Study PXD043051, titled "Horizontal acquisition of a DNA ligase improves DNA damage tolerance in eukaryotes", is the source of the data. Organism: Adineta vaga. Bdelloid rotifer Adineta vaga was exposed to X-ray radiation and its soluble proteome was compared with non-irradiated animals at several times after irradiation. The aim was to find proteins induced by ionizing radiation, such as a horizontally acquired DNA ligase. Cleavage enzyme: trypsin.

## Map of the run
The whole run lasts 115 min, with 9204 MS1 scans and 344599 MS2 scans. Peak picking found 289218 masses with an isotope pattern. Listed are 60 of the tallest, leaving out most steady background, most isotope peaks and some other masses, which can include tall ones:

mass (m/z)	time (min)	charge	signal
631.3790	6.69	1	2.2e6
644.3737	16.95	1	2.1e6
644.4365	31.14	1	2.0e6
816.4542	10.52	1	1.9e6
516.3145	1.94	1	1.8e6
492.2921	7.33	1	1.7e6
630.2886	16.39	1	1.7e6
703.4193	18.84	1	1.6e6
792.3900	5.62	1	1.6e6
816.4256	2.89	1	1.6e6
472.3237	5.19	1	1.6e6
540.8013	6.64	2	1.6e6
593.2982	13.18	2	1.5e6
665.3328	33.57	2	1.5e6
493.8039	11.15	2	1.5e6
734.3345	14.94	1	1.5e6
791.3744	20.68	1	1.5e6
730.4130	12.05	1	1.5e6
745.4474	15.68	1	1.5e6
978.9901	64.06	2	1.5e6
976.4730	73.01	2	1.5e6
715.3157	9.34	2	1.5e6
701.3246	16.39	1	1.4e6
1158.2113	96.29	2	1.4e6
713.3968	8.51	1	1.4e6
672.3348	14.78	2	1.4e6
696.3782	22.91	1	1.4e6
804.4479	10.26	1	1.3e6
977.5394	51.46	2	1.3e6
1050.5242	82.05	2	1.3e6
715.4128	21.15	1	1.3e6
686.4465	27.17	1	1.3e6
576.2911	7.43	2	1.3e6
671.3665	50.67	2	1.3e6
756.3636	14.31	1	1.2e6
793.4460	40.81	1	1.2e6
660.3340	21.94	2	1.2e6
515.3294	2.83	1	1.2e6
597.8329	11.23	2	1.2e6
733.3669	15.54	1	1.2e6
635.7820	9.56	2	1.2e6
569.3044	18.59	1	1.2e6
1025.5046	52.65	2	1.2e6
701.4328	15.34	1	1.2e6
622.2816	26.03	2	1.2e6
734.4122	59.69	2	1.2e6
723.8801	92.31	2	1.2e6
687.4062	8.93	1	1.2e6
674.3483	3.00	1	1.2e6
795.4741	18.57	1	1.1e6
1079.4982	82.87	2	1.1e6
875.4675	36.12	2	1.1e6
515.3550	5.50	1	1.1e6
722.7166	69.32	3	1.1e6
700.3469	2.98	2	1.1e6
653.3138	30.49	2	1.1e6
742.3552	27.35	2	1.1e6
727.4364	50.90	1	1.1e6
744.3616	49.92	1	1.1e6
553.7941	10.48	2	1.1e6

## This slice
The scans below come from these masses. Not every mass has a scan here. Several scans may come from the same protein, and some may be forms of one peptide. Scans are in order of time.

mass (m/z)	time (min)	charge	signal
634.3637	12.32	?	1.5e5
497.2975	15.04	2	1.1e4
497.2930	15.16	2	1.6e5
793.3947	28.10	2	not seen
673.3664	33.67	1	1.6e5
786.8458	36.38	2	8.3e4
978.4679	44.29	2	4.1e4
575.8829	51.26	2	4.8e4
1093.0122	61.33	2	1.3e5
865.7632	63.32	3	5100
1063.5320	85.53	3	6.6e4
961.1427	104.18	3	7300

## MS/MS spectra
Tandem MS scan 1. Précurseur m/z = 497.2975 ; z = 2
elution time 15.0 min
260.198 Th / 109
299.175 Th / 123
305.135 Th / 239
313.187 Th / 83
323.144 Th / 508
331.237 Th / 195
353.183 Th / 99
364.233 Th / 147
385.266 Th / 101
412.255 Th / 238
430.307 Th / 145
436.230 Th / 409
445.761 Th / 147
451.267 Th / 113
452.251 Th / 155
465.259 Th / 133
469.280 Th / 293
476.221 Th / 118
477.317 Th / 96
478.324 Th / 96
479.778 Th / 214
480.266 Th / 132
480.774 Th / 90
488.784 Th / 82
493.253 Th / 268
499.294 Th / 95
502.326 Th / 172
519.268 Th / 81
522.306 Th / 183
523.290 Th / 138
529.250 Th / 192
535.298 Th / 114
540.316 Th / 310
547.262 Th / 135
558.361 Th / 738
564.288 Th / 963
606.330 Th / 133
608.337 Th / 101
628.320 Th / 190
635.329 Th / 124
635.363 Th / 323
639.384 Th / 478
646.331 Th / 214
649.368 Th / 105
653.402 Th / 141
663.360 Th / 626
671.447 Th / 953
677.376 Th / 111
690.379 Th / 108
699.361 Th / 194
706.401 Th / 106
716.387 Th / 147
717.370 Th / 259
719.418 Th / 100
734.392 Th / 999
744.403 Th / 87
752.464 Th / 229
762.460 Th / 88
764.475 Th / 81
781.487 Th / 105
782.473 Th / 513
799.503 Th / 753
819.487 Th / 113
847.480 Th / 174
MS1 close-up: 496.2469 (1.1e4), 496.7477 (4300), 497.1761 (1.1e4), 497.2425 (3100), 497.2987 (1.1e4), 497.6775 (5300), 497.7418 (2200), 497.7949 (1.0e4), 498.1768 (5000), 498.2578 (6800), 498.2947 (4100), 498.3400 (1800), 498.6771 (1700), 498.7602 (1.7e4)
What each peak is: y2 +IK 260.198, y3 +A 331.237, y4 +V 430.307, y6 +GA 558.361, y7 +L 671.447, y8 +Q 799.503, b3 +GHQ 323.144, b4 +L 436.230, b5 +G 493.253, b6 +A 564.288, b7 +V 663.360, b8 +A 734.392, b9 +I 847.480, y8-NH3 782.473, b3-H2O 305.135, b5-NH3 476.221, b6-NH3 547.262, b7-NH3 646.331, b8-H2O 716.387, b8-NH3 717.370, a5 465.259, a7 635.363, a8 706.401, a9 819.487, precursor-NH3^2 488.784, internal QLG 299.175
Match: GHQLGAVAIK
Chance of being right: 0.99
Could also be: none close

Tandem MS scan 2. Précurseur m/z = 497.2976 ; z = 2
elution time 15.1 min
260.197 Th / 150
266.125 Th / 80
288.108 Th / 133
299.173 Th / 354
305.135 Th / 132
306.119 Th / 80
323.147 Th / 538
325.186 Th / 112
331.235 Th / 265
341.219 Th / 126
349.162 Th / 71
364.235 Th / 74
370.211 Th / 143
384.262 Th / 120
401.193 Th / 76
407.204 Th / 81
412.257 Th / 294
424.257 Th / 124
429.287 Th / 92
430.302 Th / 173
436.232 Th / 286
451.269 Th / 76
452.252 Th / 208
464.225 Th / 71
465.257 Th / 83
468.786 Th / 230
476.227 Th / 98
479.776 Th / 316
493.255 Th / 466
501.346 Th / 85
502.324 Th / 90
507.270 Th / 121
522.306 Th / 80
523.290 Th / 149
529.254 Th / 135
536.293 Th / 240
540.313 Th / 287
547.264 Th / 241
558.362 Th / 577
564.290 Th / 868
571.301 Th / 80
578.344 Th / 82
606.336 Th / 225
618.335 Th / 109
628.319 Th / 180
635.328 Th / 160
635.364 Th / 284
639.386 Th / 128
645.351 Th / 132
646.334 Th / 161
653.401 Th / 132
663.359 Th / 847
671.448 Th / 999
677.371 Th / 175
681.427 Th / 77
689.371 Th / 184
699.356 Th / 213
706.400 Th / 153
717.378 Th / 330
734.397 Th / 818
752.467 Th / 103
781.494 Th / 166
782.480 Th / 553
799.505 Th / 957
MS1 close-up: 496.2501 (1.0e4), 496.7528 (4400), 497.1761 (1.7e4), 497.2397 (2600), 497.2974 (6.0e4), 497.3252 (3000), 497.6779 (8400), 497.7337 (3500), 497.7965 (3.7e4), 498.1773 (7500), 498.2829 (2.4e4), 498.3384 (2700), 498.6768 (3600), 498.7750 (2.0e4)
The same precursor as scan 1 and at about the same time. Recurring here: scan 1's b7, b8, y2, y3, y4, y6, y7 and y8.
What each peak is: y2 +IK 260.197, y3 +A 331.235, y4 +V 430.302, y5 +A 501.346, y6 +G 558.362, y7 +L 671.448, y8 +Q 799.505, y9^2 +H 468.786, b3 +GHQ 323.147, b4 +L 436.232, b5 +G 493.255, b6 +A 564.290, b7 +V 663.359, b8 +A 734.397, y8-NH3 782.480, b3-H2O 305.135, b3-NH3 306.119, b5-NH3 476.227, b6-NH3 547.264, b7-H2O 645.351, b7-NH3 646.334, b8-NH3 717.378, a5 465.257, a6 536.293, a7 635.364, a8 706.400, internal HQ 266.125, internal QLG 299.173, internal LGAV 341.219, internal QLGA 370.211
Match: GHQLGAVAIK
Chance of being right: 0.99
Could also be: none close

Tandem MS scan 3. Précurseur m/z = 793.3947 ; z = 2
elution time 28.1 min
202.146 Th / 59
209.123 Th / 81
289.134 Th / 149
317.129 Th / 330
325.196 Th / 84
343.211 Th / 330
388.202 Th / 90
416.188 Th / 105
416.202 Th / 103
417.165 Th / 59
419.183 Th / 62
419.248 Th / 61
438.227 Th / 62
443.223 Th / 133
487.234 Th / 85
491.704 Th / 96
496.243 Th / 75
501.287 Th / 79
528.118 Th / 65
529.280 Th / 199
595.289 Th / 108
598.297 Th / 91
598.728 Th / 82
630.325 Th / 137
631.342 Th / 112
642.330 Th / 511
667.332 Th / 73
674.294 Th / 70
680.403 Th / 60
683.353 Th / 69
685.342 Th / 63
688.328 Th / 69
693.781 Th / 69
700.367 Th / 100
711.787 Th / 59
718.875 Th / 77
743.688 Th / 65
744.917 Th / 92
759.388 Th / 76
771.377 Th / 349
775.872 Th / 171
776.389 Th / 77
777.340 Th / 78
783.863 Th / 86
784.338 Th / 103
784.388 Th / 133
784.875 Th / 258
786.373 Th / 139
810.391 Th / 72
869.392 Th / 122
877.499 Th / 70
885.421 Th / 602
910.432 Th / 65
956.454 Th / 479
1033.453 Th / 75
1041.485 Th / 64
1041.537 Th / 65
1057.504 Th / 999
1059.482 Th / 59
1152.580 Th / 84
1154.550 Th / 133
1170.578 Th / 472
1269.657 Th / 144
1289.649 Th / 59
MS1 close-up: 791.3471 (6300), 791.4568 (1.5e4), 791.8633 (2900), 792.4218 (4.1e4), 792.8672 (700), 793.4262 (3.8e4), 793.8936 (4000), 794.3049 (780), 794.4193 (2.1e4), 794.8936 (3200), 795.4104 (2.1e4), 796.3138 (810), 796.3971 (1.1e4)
What each peak is: y3 +PAR 343.211, y6 +GQN 642.330, y7 +E 771.377, y8 +N 885.421, y9 +A 956.454, y10 +T 1057.504, y11 +L 1170.578, y12 +V 1269.657, b3 +MGQ 317.129, b4 +V 416.202, b5 +L 529.280, b6 +T 630.325, y3-H2O 325.196, y11-H2O 1152.580, y14-H2O^2 718.875, b7-H2O 683.353, a3 289.134, a4 388.202, a5 501.287, precursor-H2O^2 784.388, precursor-NH3^2 784.875
Match: MGQVLTANEGQNPAR
Chance of being right: 0.99
Could also be: none close

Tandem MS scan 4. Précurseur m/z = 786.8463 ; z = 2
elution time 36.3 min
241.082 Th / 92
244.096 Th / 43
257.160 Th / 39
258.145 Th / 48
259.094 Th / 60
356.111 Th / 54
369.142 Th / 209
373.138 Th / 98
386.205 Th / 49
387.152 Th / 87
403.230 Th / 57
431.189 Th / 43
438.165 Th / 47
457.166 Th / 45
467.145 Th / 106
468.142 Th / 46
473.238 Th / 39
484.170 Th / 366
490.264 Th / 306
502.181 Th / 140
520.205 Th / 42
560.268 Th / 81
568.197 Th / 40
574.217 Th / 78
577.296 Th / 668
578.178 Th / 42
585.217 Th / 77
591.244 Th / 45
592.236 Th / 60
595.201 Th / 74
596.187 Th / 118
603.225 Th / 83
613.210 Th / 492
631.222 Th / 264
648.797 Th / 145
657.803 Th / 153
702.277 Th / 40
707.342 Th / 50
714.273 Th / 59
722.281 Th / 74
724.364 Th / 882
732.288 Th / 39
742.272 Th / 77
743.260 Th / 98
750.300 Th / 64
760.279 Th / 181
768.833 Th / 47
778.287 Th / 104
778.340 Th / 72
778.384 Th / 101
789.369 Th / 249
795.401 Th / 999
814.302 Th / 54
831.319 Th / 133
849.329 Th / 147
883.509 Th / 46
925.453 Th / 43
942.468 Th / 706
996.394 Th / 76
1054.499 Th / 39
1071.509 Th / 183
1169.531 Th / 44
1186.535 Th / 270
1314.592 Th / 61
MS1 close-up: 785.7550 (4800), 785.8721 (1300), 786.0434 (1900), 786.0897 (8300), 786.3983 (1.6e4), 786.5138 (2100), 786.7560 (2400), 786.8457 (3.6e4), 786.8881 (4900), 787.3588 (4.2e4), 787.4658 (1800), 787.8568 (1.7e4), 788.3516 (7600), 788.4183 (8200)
What each peak is: y3 +QQK 403.230, y4 +S 490.264, y5 +S 577.296, y6 +F 724.364, y7 +A 795.401, y8 +F 942.468, y9 +E 1071.509, y10 +D 1186.535, y11 +Q 1314.592, y11^2 657.803, b2 +EE 259.094, b3 +Q 387.152, b4 +D 502.181, b5 +E 631.222, b6 +F 778.287, b7 +A 849.329, b8 +F 996.394, y2-H2O 257.160, y2-NH3 258.145, y3-NH3 386.205, y4-NH3 473.238, y5-NH3 560.268, y6-NH3 707.342, y7-NH3 778.384, y8-NH3 925.453, y9-NH3 1054.499, y11-H2O^2 648.797, b2-H2O 241.082, b3-H2O 369.142, b4-H2O 484.170, b5-H2O 613.210, b6-H2O 760.279, b7-H2O 831.319, a5 603.225, a6 750.300, precursor-NH3^2 778.340, internal EQD 373.138, internal SSQQ 431.189, internal QDEF 520.205
Match: EEQDEFAFSSQQK
Chance of being right: 0.99
Could also be: none close

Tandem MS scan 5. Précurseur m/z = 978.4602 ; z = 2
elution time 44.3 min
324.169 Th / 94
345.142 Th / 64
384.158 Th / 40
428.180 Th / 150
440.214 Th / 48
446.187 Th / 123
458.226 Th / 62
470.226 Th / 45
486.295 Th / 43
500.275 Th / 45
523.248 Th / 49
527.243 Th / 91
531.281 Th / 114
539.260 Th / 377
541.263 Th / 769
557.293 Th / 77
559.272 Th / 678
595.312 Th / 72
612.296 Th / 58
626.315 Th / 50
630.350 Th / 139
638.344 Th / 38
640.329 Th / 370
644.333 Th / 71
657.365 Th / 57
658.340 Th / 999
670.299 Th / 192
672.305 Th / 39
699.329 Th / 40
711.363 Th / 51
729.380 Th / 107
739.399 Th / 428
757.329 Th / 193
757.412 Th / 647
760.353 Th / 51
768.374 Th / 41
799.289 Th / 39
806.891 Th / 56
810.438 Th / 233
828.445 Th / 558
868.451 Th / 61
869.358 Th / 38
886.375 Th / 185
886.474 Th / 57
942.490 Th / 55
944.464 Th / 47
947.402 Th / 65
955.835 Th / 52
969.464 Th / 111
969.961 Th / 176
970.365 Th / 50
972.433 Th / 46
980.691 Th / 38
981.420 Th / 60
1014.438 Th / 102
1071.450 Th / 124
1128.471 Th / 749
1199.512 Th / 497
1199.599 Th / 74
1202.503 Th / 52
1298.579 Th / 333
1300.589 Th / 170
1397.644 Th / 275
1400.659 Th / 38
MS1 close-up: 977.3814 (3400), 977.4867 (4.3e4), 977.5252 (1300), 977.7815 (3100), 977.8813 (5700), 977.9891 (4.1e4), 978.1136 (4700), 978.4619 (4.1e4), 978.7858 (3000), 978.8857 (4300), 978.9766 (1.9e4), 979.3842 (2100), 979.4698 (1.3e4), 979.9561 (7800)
What each peak is: y3 +APH 324.169, y5 +SQ 539.260, y6 +M 670.299, y7 +S 757.329, y8 +E 886.375, y9 +Q 1014.438, y10 +G 1071.450, y11 +G 1128.471, y12 +A 1199.512, y13 +V 1298.579, y14 +V 1397.644, y14^2 699.329, b4 345.142, b5 +T 446.187, b6 +I 559.272, b7 +V 658.340, b8 +V 757.412, b9 +A 828.445, b11 +GG 942.490, b13 +QE 1199.599, y8-NH3 869.358, b5-H2O 428.180, b6-H2O 541.263, b7-H2O 640.329, b8-H2O 739.399, b9-H2O 810.438, b15-NH3 1400.659, a6 531.281, a7 630.350, precursor-H2O^2 969.464, precursor-NH3^2 969.961
Match: TGDATIVVAGGQESMSQAPH
Chance of being right: 0.99
Could also be: none close

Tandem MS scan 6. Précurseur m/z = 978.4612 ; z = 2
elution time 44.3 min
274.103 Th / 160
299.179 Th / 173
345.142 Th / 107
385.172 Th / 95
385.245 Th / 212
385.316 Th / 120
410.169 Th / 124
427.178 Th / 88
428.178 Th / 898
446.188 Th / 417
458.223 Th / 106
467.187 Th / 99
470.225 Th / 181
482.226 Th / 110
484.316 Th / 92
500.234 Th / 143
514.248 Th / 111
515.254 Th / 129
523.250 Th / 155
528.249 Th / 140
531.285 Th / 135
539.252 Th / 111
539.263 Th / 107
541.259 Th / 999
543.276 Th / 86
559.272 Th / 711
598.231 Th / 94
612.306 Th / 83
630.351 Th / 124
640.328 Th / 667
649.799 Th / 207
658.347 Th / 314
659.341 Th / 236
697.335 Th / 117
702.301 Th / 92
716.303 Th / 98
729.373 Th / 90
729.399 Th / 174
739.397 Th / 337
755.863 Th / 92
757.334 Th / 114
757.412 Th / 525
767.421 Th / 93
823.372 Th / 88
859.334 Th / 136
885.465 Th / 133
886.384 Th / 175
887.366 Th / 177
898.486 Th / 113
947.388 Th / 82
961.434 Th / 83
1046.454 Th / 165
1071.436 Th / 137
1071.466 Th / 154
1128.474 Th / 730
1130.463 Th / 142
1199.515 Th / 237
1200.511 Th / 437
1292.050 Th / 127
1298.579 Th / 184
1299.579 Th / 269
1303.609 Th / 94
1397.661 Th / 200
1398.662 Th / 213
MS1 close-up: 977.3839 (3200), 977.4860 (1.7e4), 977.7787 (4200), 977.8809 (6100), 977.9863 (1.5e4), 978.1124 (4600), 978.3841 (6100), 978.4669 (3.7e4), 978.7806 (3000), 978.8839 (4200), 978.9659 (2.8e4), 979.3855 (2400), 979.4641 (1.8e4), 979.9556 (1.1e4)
Same precursor as scan 5 and at about the same time. Recurring here: that scan's y5, y7, y8, y10, y11, y12, y13 and y14.
What each peak is: y5 539.252, y7 +SM 757.334, y8 +E 886.384, y10 +GQ 1071.466, y11 +G 1128.474, y12 +A 1199.515, y13 +V 1298.579, y13^2 649.799, y14 +V 1397.661, y15^2 +I 755.863, b3 +TGD 274.103, b4 +A 345.142, b5 +T 446.188, b6 +I 559.272, b7 +V 658.347, b8 +V 757.412, b10 +AG 885.465, b5-H2O 428.178, b6-H2O 541.259, b7-H2O 640.328, b8-H2O 739.397, a7 630.351, internal ATIV 385.245, y13 isotope 1299.579, y14 isotope 1398.662
Match: TGDATIVVAGGQESMSQAPH
Chance of being right: 0.99
Could also be: none close

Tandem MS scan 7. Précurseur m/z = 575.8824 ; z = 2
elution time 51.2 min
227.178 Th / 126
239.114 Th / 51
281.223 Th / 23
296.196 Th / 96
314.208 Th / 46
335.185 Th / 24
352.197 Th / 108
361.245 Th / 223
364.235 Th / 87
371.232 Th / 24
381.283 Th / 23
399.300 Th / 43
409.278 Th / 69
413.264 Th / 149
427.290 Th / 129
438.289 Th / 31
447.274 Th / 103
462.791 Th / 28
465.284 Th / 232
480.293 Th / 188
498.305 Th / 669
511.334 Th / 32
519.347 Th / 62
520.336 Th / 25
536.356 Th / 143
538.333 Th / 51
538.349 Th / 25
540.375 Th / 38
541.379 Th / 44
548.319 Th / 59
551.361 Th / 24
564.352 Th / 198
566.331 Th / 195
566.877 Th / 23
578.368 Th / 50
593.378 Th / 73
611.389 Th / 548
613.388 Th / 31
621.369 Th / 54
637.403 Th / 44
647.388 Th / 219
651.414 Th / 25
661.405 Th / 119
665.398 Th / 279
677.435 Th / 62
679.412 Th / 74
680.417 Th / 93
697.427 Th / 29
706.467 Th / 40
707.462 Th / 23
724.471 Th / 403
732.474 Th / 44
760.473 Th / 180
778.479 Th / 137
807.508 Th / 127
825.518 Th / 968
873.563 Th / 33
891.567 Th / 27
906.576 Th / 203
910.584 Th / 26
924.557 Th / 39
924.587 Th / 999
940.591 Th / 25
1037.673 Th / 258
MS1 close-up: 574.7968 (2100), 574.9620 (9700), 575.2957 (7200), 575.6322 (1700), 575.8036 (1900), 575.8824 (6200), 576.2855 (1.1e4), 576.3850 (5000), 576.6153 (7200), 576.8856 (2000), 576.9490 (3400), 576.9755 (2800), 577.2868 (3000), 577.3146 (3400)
What each peak is: y3 +TLK 361.245, y4 +H 498.305, y5 +I 611.389, y6 +L 724.471, y7 +T 825.518, y7^2 413.264, y8 +V 924.587, y8^2 462.791, y9 +L 1037.673, y9^2 519.347, b2 +IL 227.178, b4 +VT 427.290, b5 +L 540.375, b8 +IHT 891.567, y4-H2O 480.293, y5-H2O 593.378, y6-H2O 706.467, y7-H2O 807.508, y8-H2O 906.576, b4-H2O 409.278, b8-H2O 873.563, a4 399.300, precursor-H2O^2 566.877, internal HT 239.114, internal LVT-H2O 296.196, internal LVT 314.208, internal IHT 352.197, internal LIH 364.235, internal TLIH 465.284
Match: ILVTLIHTLK
Chance of being right: 0.99
Could also be: none close

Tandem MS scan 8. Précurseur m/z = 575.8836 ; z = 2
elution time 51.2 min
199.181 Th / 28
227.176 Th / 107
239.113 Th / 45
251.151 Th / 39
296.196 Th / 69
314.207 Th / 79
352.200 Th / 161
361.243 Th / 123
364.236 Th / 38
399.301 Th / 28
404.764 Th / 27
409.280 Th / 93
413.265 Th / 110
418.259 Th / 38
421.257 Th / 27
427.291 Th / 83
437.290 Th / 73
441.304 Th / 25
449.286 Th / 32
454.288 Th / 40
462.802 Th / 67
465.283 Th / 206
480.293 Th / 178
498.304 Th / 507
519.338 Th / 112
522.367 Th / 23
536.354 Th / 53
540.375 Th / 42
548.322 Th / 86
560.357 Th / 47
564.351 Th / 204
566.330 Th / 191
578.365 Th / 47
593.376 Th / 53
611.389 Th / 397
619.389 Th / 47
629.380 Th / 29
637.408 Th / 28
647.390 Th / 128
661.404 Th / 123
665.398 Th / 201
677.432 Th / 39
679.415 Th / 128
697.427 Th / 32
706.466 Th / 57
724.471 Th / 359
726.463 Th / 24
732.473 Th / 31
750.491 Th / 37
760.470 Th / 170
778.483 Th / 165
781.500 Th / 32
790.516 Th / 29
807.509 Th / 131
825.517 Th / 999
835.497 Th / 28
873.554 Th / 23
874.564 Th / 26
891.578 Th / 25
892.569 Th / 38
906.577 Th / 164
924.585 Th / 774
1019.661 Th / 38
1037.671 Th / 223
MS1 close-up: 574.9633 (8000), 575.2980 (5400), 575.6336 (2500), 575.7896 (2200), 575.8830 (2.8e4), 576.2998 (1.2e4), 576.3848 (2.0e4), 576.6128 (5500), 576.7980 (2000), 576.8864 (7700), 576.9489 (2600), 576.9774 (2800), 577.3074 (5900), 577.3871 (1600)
The same precursor as scan 7 and at about the same time. Recurring here: that scan's y5, y6, y7, y7^2, y8, y8^2, y9 and y9^2.
What each peak is: y3 +TLK 361.243, y4 +H 498.304, y5 +I 611.389, y6 +L 724.471, y7 +T 825.517, y7^2 413.265, y8 +V 924.585, y8^2 462.802, y9 +L 1037.671, y9^2 519.338, b2 +IL 227.176, b4 +VT 427.291, b5 +L 540.375, b7 +IH 790.516, b8 +T 891.578, y4-H2O 480.293, y5-H2O 593.376, y6-H2O 706.466, y7-H2O 807.509, y8-H2O 906.577, y8-NH3^2 454.288, y9-H2O 1019.661, b4-H2O 409.280, b5-H2O 522.367, b8-H2O 873.554, a2 199.181, internal HT 239.113, internal IH 251.151, internal LVT-H2O 296.196, internal LVT 314.207, internal IHT 352.200, internal LIH 364.236, internal TLIH 465.283, b8-H2O isotope 874.564
Match: ILVTLIHTLK
Chance of being right: 0.99
Could also be: none close

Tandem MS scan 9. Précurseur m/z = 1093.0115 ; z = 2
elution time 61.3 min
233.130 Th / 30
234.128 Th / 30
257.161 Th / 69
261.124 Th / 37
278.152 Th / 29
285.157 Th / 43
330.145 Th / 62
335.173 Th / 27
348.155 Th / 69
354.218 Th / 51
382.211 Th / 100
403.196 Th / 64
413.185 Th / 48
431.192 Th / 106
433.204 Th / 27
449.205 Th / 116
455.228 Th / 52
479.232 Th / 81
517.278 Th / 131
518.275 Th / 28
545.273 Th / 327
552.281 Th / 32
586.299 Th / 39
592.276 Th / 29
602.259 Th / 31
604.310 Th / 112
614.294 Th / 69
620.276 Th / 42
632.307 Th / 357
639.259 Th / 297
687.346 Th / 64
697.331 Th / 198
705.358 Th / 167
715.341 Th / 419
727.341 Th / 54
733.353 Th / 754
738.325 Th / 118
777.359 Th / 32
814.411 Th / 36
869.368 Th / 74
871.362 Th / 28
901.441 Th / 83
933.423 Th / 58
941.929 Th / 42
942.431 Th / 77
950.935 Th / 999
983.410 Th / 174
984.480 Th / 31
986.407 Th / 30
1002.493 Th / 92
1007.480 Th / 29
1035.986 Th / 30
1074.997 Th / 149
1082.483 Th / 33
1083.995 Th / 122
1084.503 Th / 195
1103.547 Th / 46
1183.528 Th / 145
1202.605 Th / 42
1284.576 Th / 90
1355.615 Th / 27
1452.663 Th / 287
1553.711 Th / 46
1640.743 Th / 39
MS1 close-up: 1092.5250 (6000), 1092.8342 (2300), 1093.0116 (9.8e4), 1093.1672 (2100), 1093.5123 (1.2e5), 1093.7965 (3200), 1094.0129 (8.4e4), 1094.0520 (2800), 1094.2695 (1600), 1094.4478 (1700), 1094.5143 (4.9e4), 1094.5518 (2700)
What each peak is: y2 +MK 278.152, y3 +G 335.173, y5 +GS 479.232, y6 +C(cam) 639.259, y7 +V 738.325, y8 +M 869.368, y9 +N 983.410, y10 +V 1082.483, y11 +T 1183.528, y11^2 592.276, y12 +T 1284.576, y13 +A 1355.615, y14 +P 1452.663, b4 285.157, b7 +P(ox)YA 632.307, y2-NH3 261.124, b7-H2O 614.294, a4 257.161, a7 604.310, internal P(ox)YA 348.155
Match: GGGLP(ox)YAVPATTVNMVC(cam)GSGMK at M+2
Chance of being right: 0.55
Could also be: none close

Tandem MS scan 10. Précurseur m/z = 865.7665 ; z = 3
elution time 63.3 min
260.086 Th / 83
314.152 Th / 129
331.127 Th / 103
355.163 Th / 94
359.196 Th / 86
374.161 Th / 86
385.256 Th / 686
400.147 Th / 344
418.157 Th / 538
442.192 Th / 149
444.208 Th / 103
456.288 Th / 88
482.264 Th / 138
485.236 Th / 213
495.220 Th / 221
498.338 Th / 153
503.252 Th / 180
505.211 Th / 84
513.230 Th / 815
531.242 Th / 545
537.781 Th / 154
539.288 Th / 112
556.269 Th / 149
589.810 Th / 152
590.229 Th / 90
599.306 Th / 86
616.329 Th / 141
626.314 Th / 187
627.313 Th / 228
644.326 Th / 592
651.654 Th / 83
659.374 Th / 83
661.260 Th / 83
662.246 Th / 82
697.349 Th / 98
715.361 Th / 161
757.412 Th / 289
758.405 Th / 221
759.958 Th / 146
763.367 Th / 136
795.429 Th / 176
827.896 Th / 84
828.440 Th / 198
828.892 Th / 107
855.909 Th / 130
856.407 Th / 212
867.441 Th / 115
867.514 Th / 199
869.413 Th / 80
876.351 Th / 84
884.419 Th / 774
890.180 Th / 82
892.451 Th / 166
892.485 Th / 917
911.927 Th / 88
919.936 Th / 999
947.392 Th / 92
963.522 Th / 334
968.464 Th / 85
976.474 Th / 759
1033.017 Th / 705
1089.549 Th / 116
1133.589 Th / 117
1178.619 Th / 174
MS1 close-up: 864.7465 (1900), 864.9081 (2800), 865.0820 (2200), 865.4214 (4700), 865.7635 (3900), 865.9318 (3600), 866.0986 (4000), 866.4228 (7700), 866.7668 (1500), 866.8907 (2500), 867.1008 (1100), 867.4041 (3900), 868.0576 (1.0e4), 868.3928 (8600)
Relative to scan 5, the neutral mass is about 639.37 Da heavier. Shared peaks include that scan's b8 and b9. Shifted by that mass: that scan's y3 to 963.522 (y8 here), y5 to 1178.619 (y10 here).
What each peak is: y3 +PLR 385.256, y4 +I 498.338, y6 +HC(cam) 795.429, y7 +P 892.485, y8 +A 963.522, y8^2 482.264, y10 +SQ 1178.619, y10^2 589.810, y13^2 +ESM 763.367, y15^2 +GQ 855.909, y16^2 +G 884.419, y17^2 +A 919.936, b8 757.412, b9 +A 828.440, y9-NH3^2 537.781, y15^2 isotope 856.407
Match: TGDATIVVAGGQESMSQAPHC(cam)IPLR
Chance of being right: 0.90
Could also be: none close

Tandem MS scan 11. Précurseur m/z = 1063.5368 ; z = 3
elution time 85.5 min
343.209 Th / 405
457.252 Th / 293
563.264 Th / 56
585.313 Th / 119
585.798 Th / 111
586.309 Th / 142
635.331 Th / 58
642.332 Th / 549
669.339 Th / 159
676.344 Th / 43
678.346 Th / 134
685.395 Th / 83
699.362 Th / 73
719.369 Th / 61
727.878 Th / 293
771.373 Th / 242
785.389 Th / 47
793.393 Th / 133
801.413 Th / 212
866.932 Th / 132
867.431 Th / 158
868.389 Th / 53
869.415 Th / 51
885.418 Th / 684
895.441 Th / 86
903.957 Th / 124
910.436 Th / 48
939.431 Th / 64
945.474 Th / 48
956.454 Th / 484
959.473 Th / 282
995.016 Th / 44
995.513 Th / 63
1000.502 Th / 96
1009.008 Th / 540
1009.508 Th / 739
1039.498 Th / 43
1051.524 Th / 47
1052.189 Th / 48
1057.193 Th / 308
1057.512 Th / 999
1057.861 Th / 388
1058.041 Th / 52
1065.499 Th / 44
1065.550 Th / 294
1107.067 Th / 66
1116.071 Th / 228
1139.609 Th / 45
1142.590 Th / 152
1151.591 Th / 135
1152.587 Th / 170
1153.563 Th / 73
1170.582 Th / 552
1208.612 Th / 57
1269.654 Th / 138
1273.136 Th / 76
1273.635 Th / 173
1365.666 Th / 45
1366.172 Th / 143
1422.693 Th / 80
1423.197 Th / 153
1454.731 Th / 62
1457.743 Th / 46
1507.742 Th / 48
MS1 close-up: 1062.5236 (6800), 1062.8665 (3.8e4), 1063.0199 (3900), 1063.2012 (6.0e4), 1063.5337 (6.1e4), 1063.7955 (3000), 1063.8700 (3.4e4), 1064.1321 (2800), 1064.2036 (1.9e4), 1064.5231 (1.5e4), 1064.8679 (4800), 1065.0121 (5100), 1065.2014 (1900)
What each peak is: y3 +PAR 343.209, y4 +N 457.252, y5 +Q 585.313, y6 +G 642.332, y7 +E 771.373, y8 +N 885.418, y9 +A 956.454, y10 +T 1057.512, y11 +L 1170.582, y11^2 585.798, y12 +V 1269.654, y12^2 635.331, y13^2 +Q 699.362, y14 +G 1454.731, y14^2 727.878, y24^2 1366.172, y25^2 +I 1422.693, b21^2 1152.587, b28^2 1507.742, y8-NH3 868.389, y9-NH3 939.431, y10-H2O 1039.498, y11-NH3 1153.563, y14-NH3^2 719.369, b14-H2O^2 785.389, b19-NH3^2 1058.041, precursor-NH3^3 1057.861, y25^2 isotope 1423.197
Match: VSASIRPDE(cam)ISEVFM(ox)GQVLTANEGQNPAR
Chance of being right: 0.20
Could also be: VSASIRPDEISE(cam)VFM(ox)GQVLTANEGQNPAR (confidence 0.20); VSASIRP(ox)D(cam)EISEVFMGQVLTANEGQNPAR (confidence 0.20); VSASIRPD(cam)EISEVFM(ox)GQVLTANEGQNPAR (confidence 0.10)
These differ only in where the modification sits.

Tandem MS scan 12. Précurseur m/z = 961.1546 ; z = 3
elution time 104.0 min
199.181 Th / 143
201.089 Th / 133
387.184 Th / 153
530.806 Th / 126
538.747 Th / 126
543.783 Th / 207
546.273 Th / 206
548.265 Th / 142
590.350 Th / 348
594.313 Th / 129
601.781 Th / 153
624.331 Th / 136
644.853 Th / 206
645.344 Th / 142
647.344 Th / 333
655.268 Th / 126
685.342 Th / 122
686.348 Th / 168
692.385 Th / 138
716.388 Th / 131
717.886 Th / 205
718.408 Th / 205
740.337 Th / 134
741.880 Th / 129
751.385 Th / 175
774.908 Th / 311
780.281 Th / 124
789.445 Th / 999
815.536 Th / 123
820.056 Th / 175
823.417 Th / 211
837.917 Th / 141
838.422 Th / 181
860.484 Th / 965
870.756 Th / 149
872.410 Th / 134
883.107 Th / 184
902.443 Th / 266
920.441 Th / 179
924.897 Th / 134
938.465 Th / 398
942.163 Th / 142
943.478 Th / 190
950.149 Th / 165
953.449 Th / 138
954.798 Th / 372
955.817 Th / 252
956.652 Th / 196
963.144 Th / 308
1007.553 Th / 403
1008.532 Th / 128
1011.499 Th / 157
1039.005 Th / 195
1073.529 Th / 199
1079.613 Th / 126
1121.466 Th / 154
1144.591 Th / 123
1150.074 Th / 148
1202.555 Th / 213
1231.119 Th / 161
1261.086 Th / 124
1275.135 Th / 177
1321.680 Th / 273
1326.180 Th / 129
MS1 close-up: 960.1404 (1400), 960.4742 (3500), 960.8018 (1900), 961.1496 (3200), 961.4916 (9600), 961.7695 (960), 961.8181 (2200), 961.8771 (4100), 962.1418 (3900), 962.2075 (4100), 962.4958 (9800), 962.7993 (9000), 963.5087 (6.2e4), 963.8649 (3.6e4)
What each peak is: y6 590.350, y7 +Q 718.408, y8 +A 789.445, y9 +A 860.484, y10 +F 1007.553, y13 +NEA 1321.680, y14^2 +L 717.886, b8 943.478, b14^2 837.917, b15^2 +E 902.443, b17^2 +AF 1011.499, b23^2 1275.135, b19-H2O^2 1073.529, b14^2 isotope 838.422
Match: AKWDIETVDLFELNEAFAAQSVAVSK
Chance of being right: 0.90
Could also be: none close

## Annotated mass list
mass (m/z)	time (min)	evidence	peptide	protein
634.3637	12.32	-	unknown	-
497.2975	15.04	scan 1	GHQLGAVAIK	Acetyl-CoA acetyltransferase (A0A814LZG6)
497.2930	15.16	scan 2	GHQLGAVAIK	Acetyl-CoA acetyltransferase (A0A814LZG6)
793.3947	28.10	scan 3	MGQVLTANEGQNPAR	Acetyl-CoA acetyltransferase (A0A814LZG6)
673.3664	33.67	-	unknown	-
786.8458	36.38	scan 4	EEQDEFAFSSQQK	Acetyl-CoA acetyltransferase (A0A814LZG6)
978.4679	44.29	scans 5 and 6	TGDATIVVAGGQESMSQAPH	a variant or close relative of Acetyl-CoA acetyltransferase (A0A814LZG6)
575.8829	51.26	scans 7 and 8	ILVTLIHTLK	a variant or close relative of Acetyl-CoA acetyltransferase (A0A814LZG6)
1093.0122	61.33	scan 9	GGGLP(ox)YAVPATTVNMVC(cam)GSGMK at M+2 (uncertain)	Acetyl-CoA acetyltransferase (A0A814LZG6), if the peptide is right
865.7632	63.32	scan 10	TGDATIVVAGGQESMSQAPHC(cam)IPLR	a variant or close relative of Acetyl-CoA acetyltransferase (A0A814LZG6)
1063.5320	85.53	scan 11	VSASIRPDE(cam)ISEVFM(ox)GQVLTANEGQNPAR (only a guess)	Acetyl-CoA acetyltransferase (A0A814LZG6), if the peptide is right
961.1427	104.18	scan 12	AKWDIETVDLFELNEAFAAQSVAVSK	Acetyl-CoA acetyltransferase (A0A814LZG6)

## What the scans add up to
- Scans 1, 2, 3, 4, 5, 6, 7, 8, 10 and 12: 7 peptides of Acetyl-CoA acetyltransferase (VCS650_LOCUS18455, A0A814LZG6, Adineta steineri) or of its close relatives. Scans 9 and 11 may belong here too.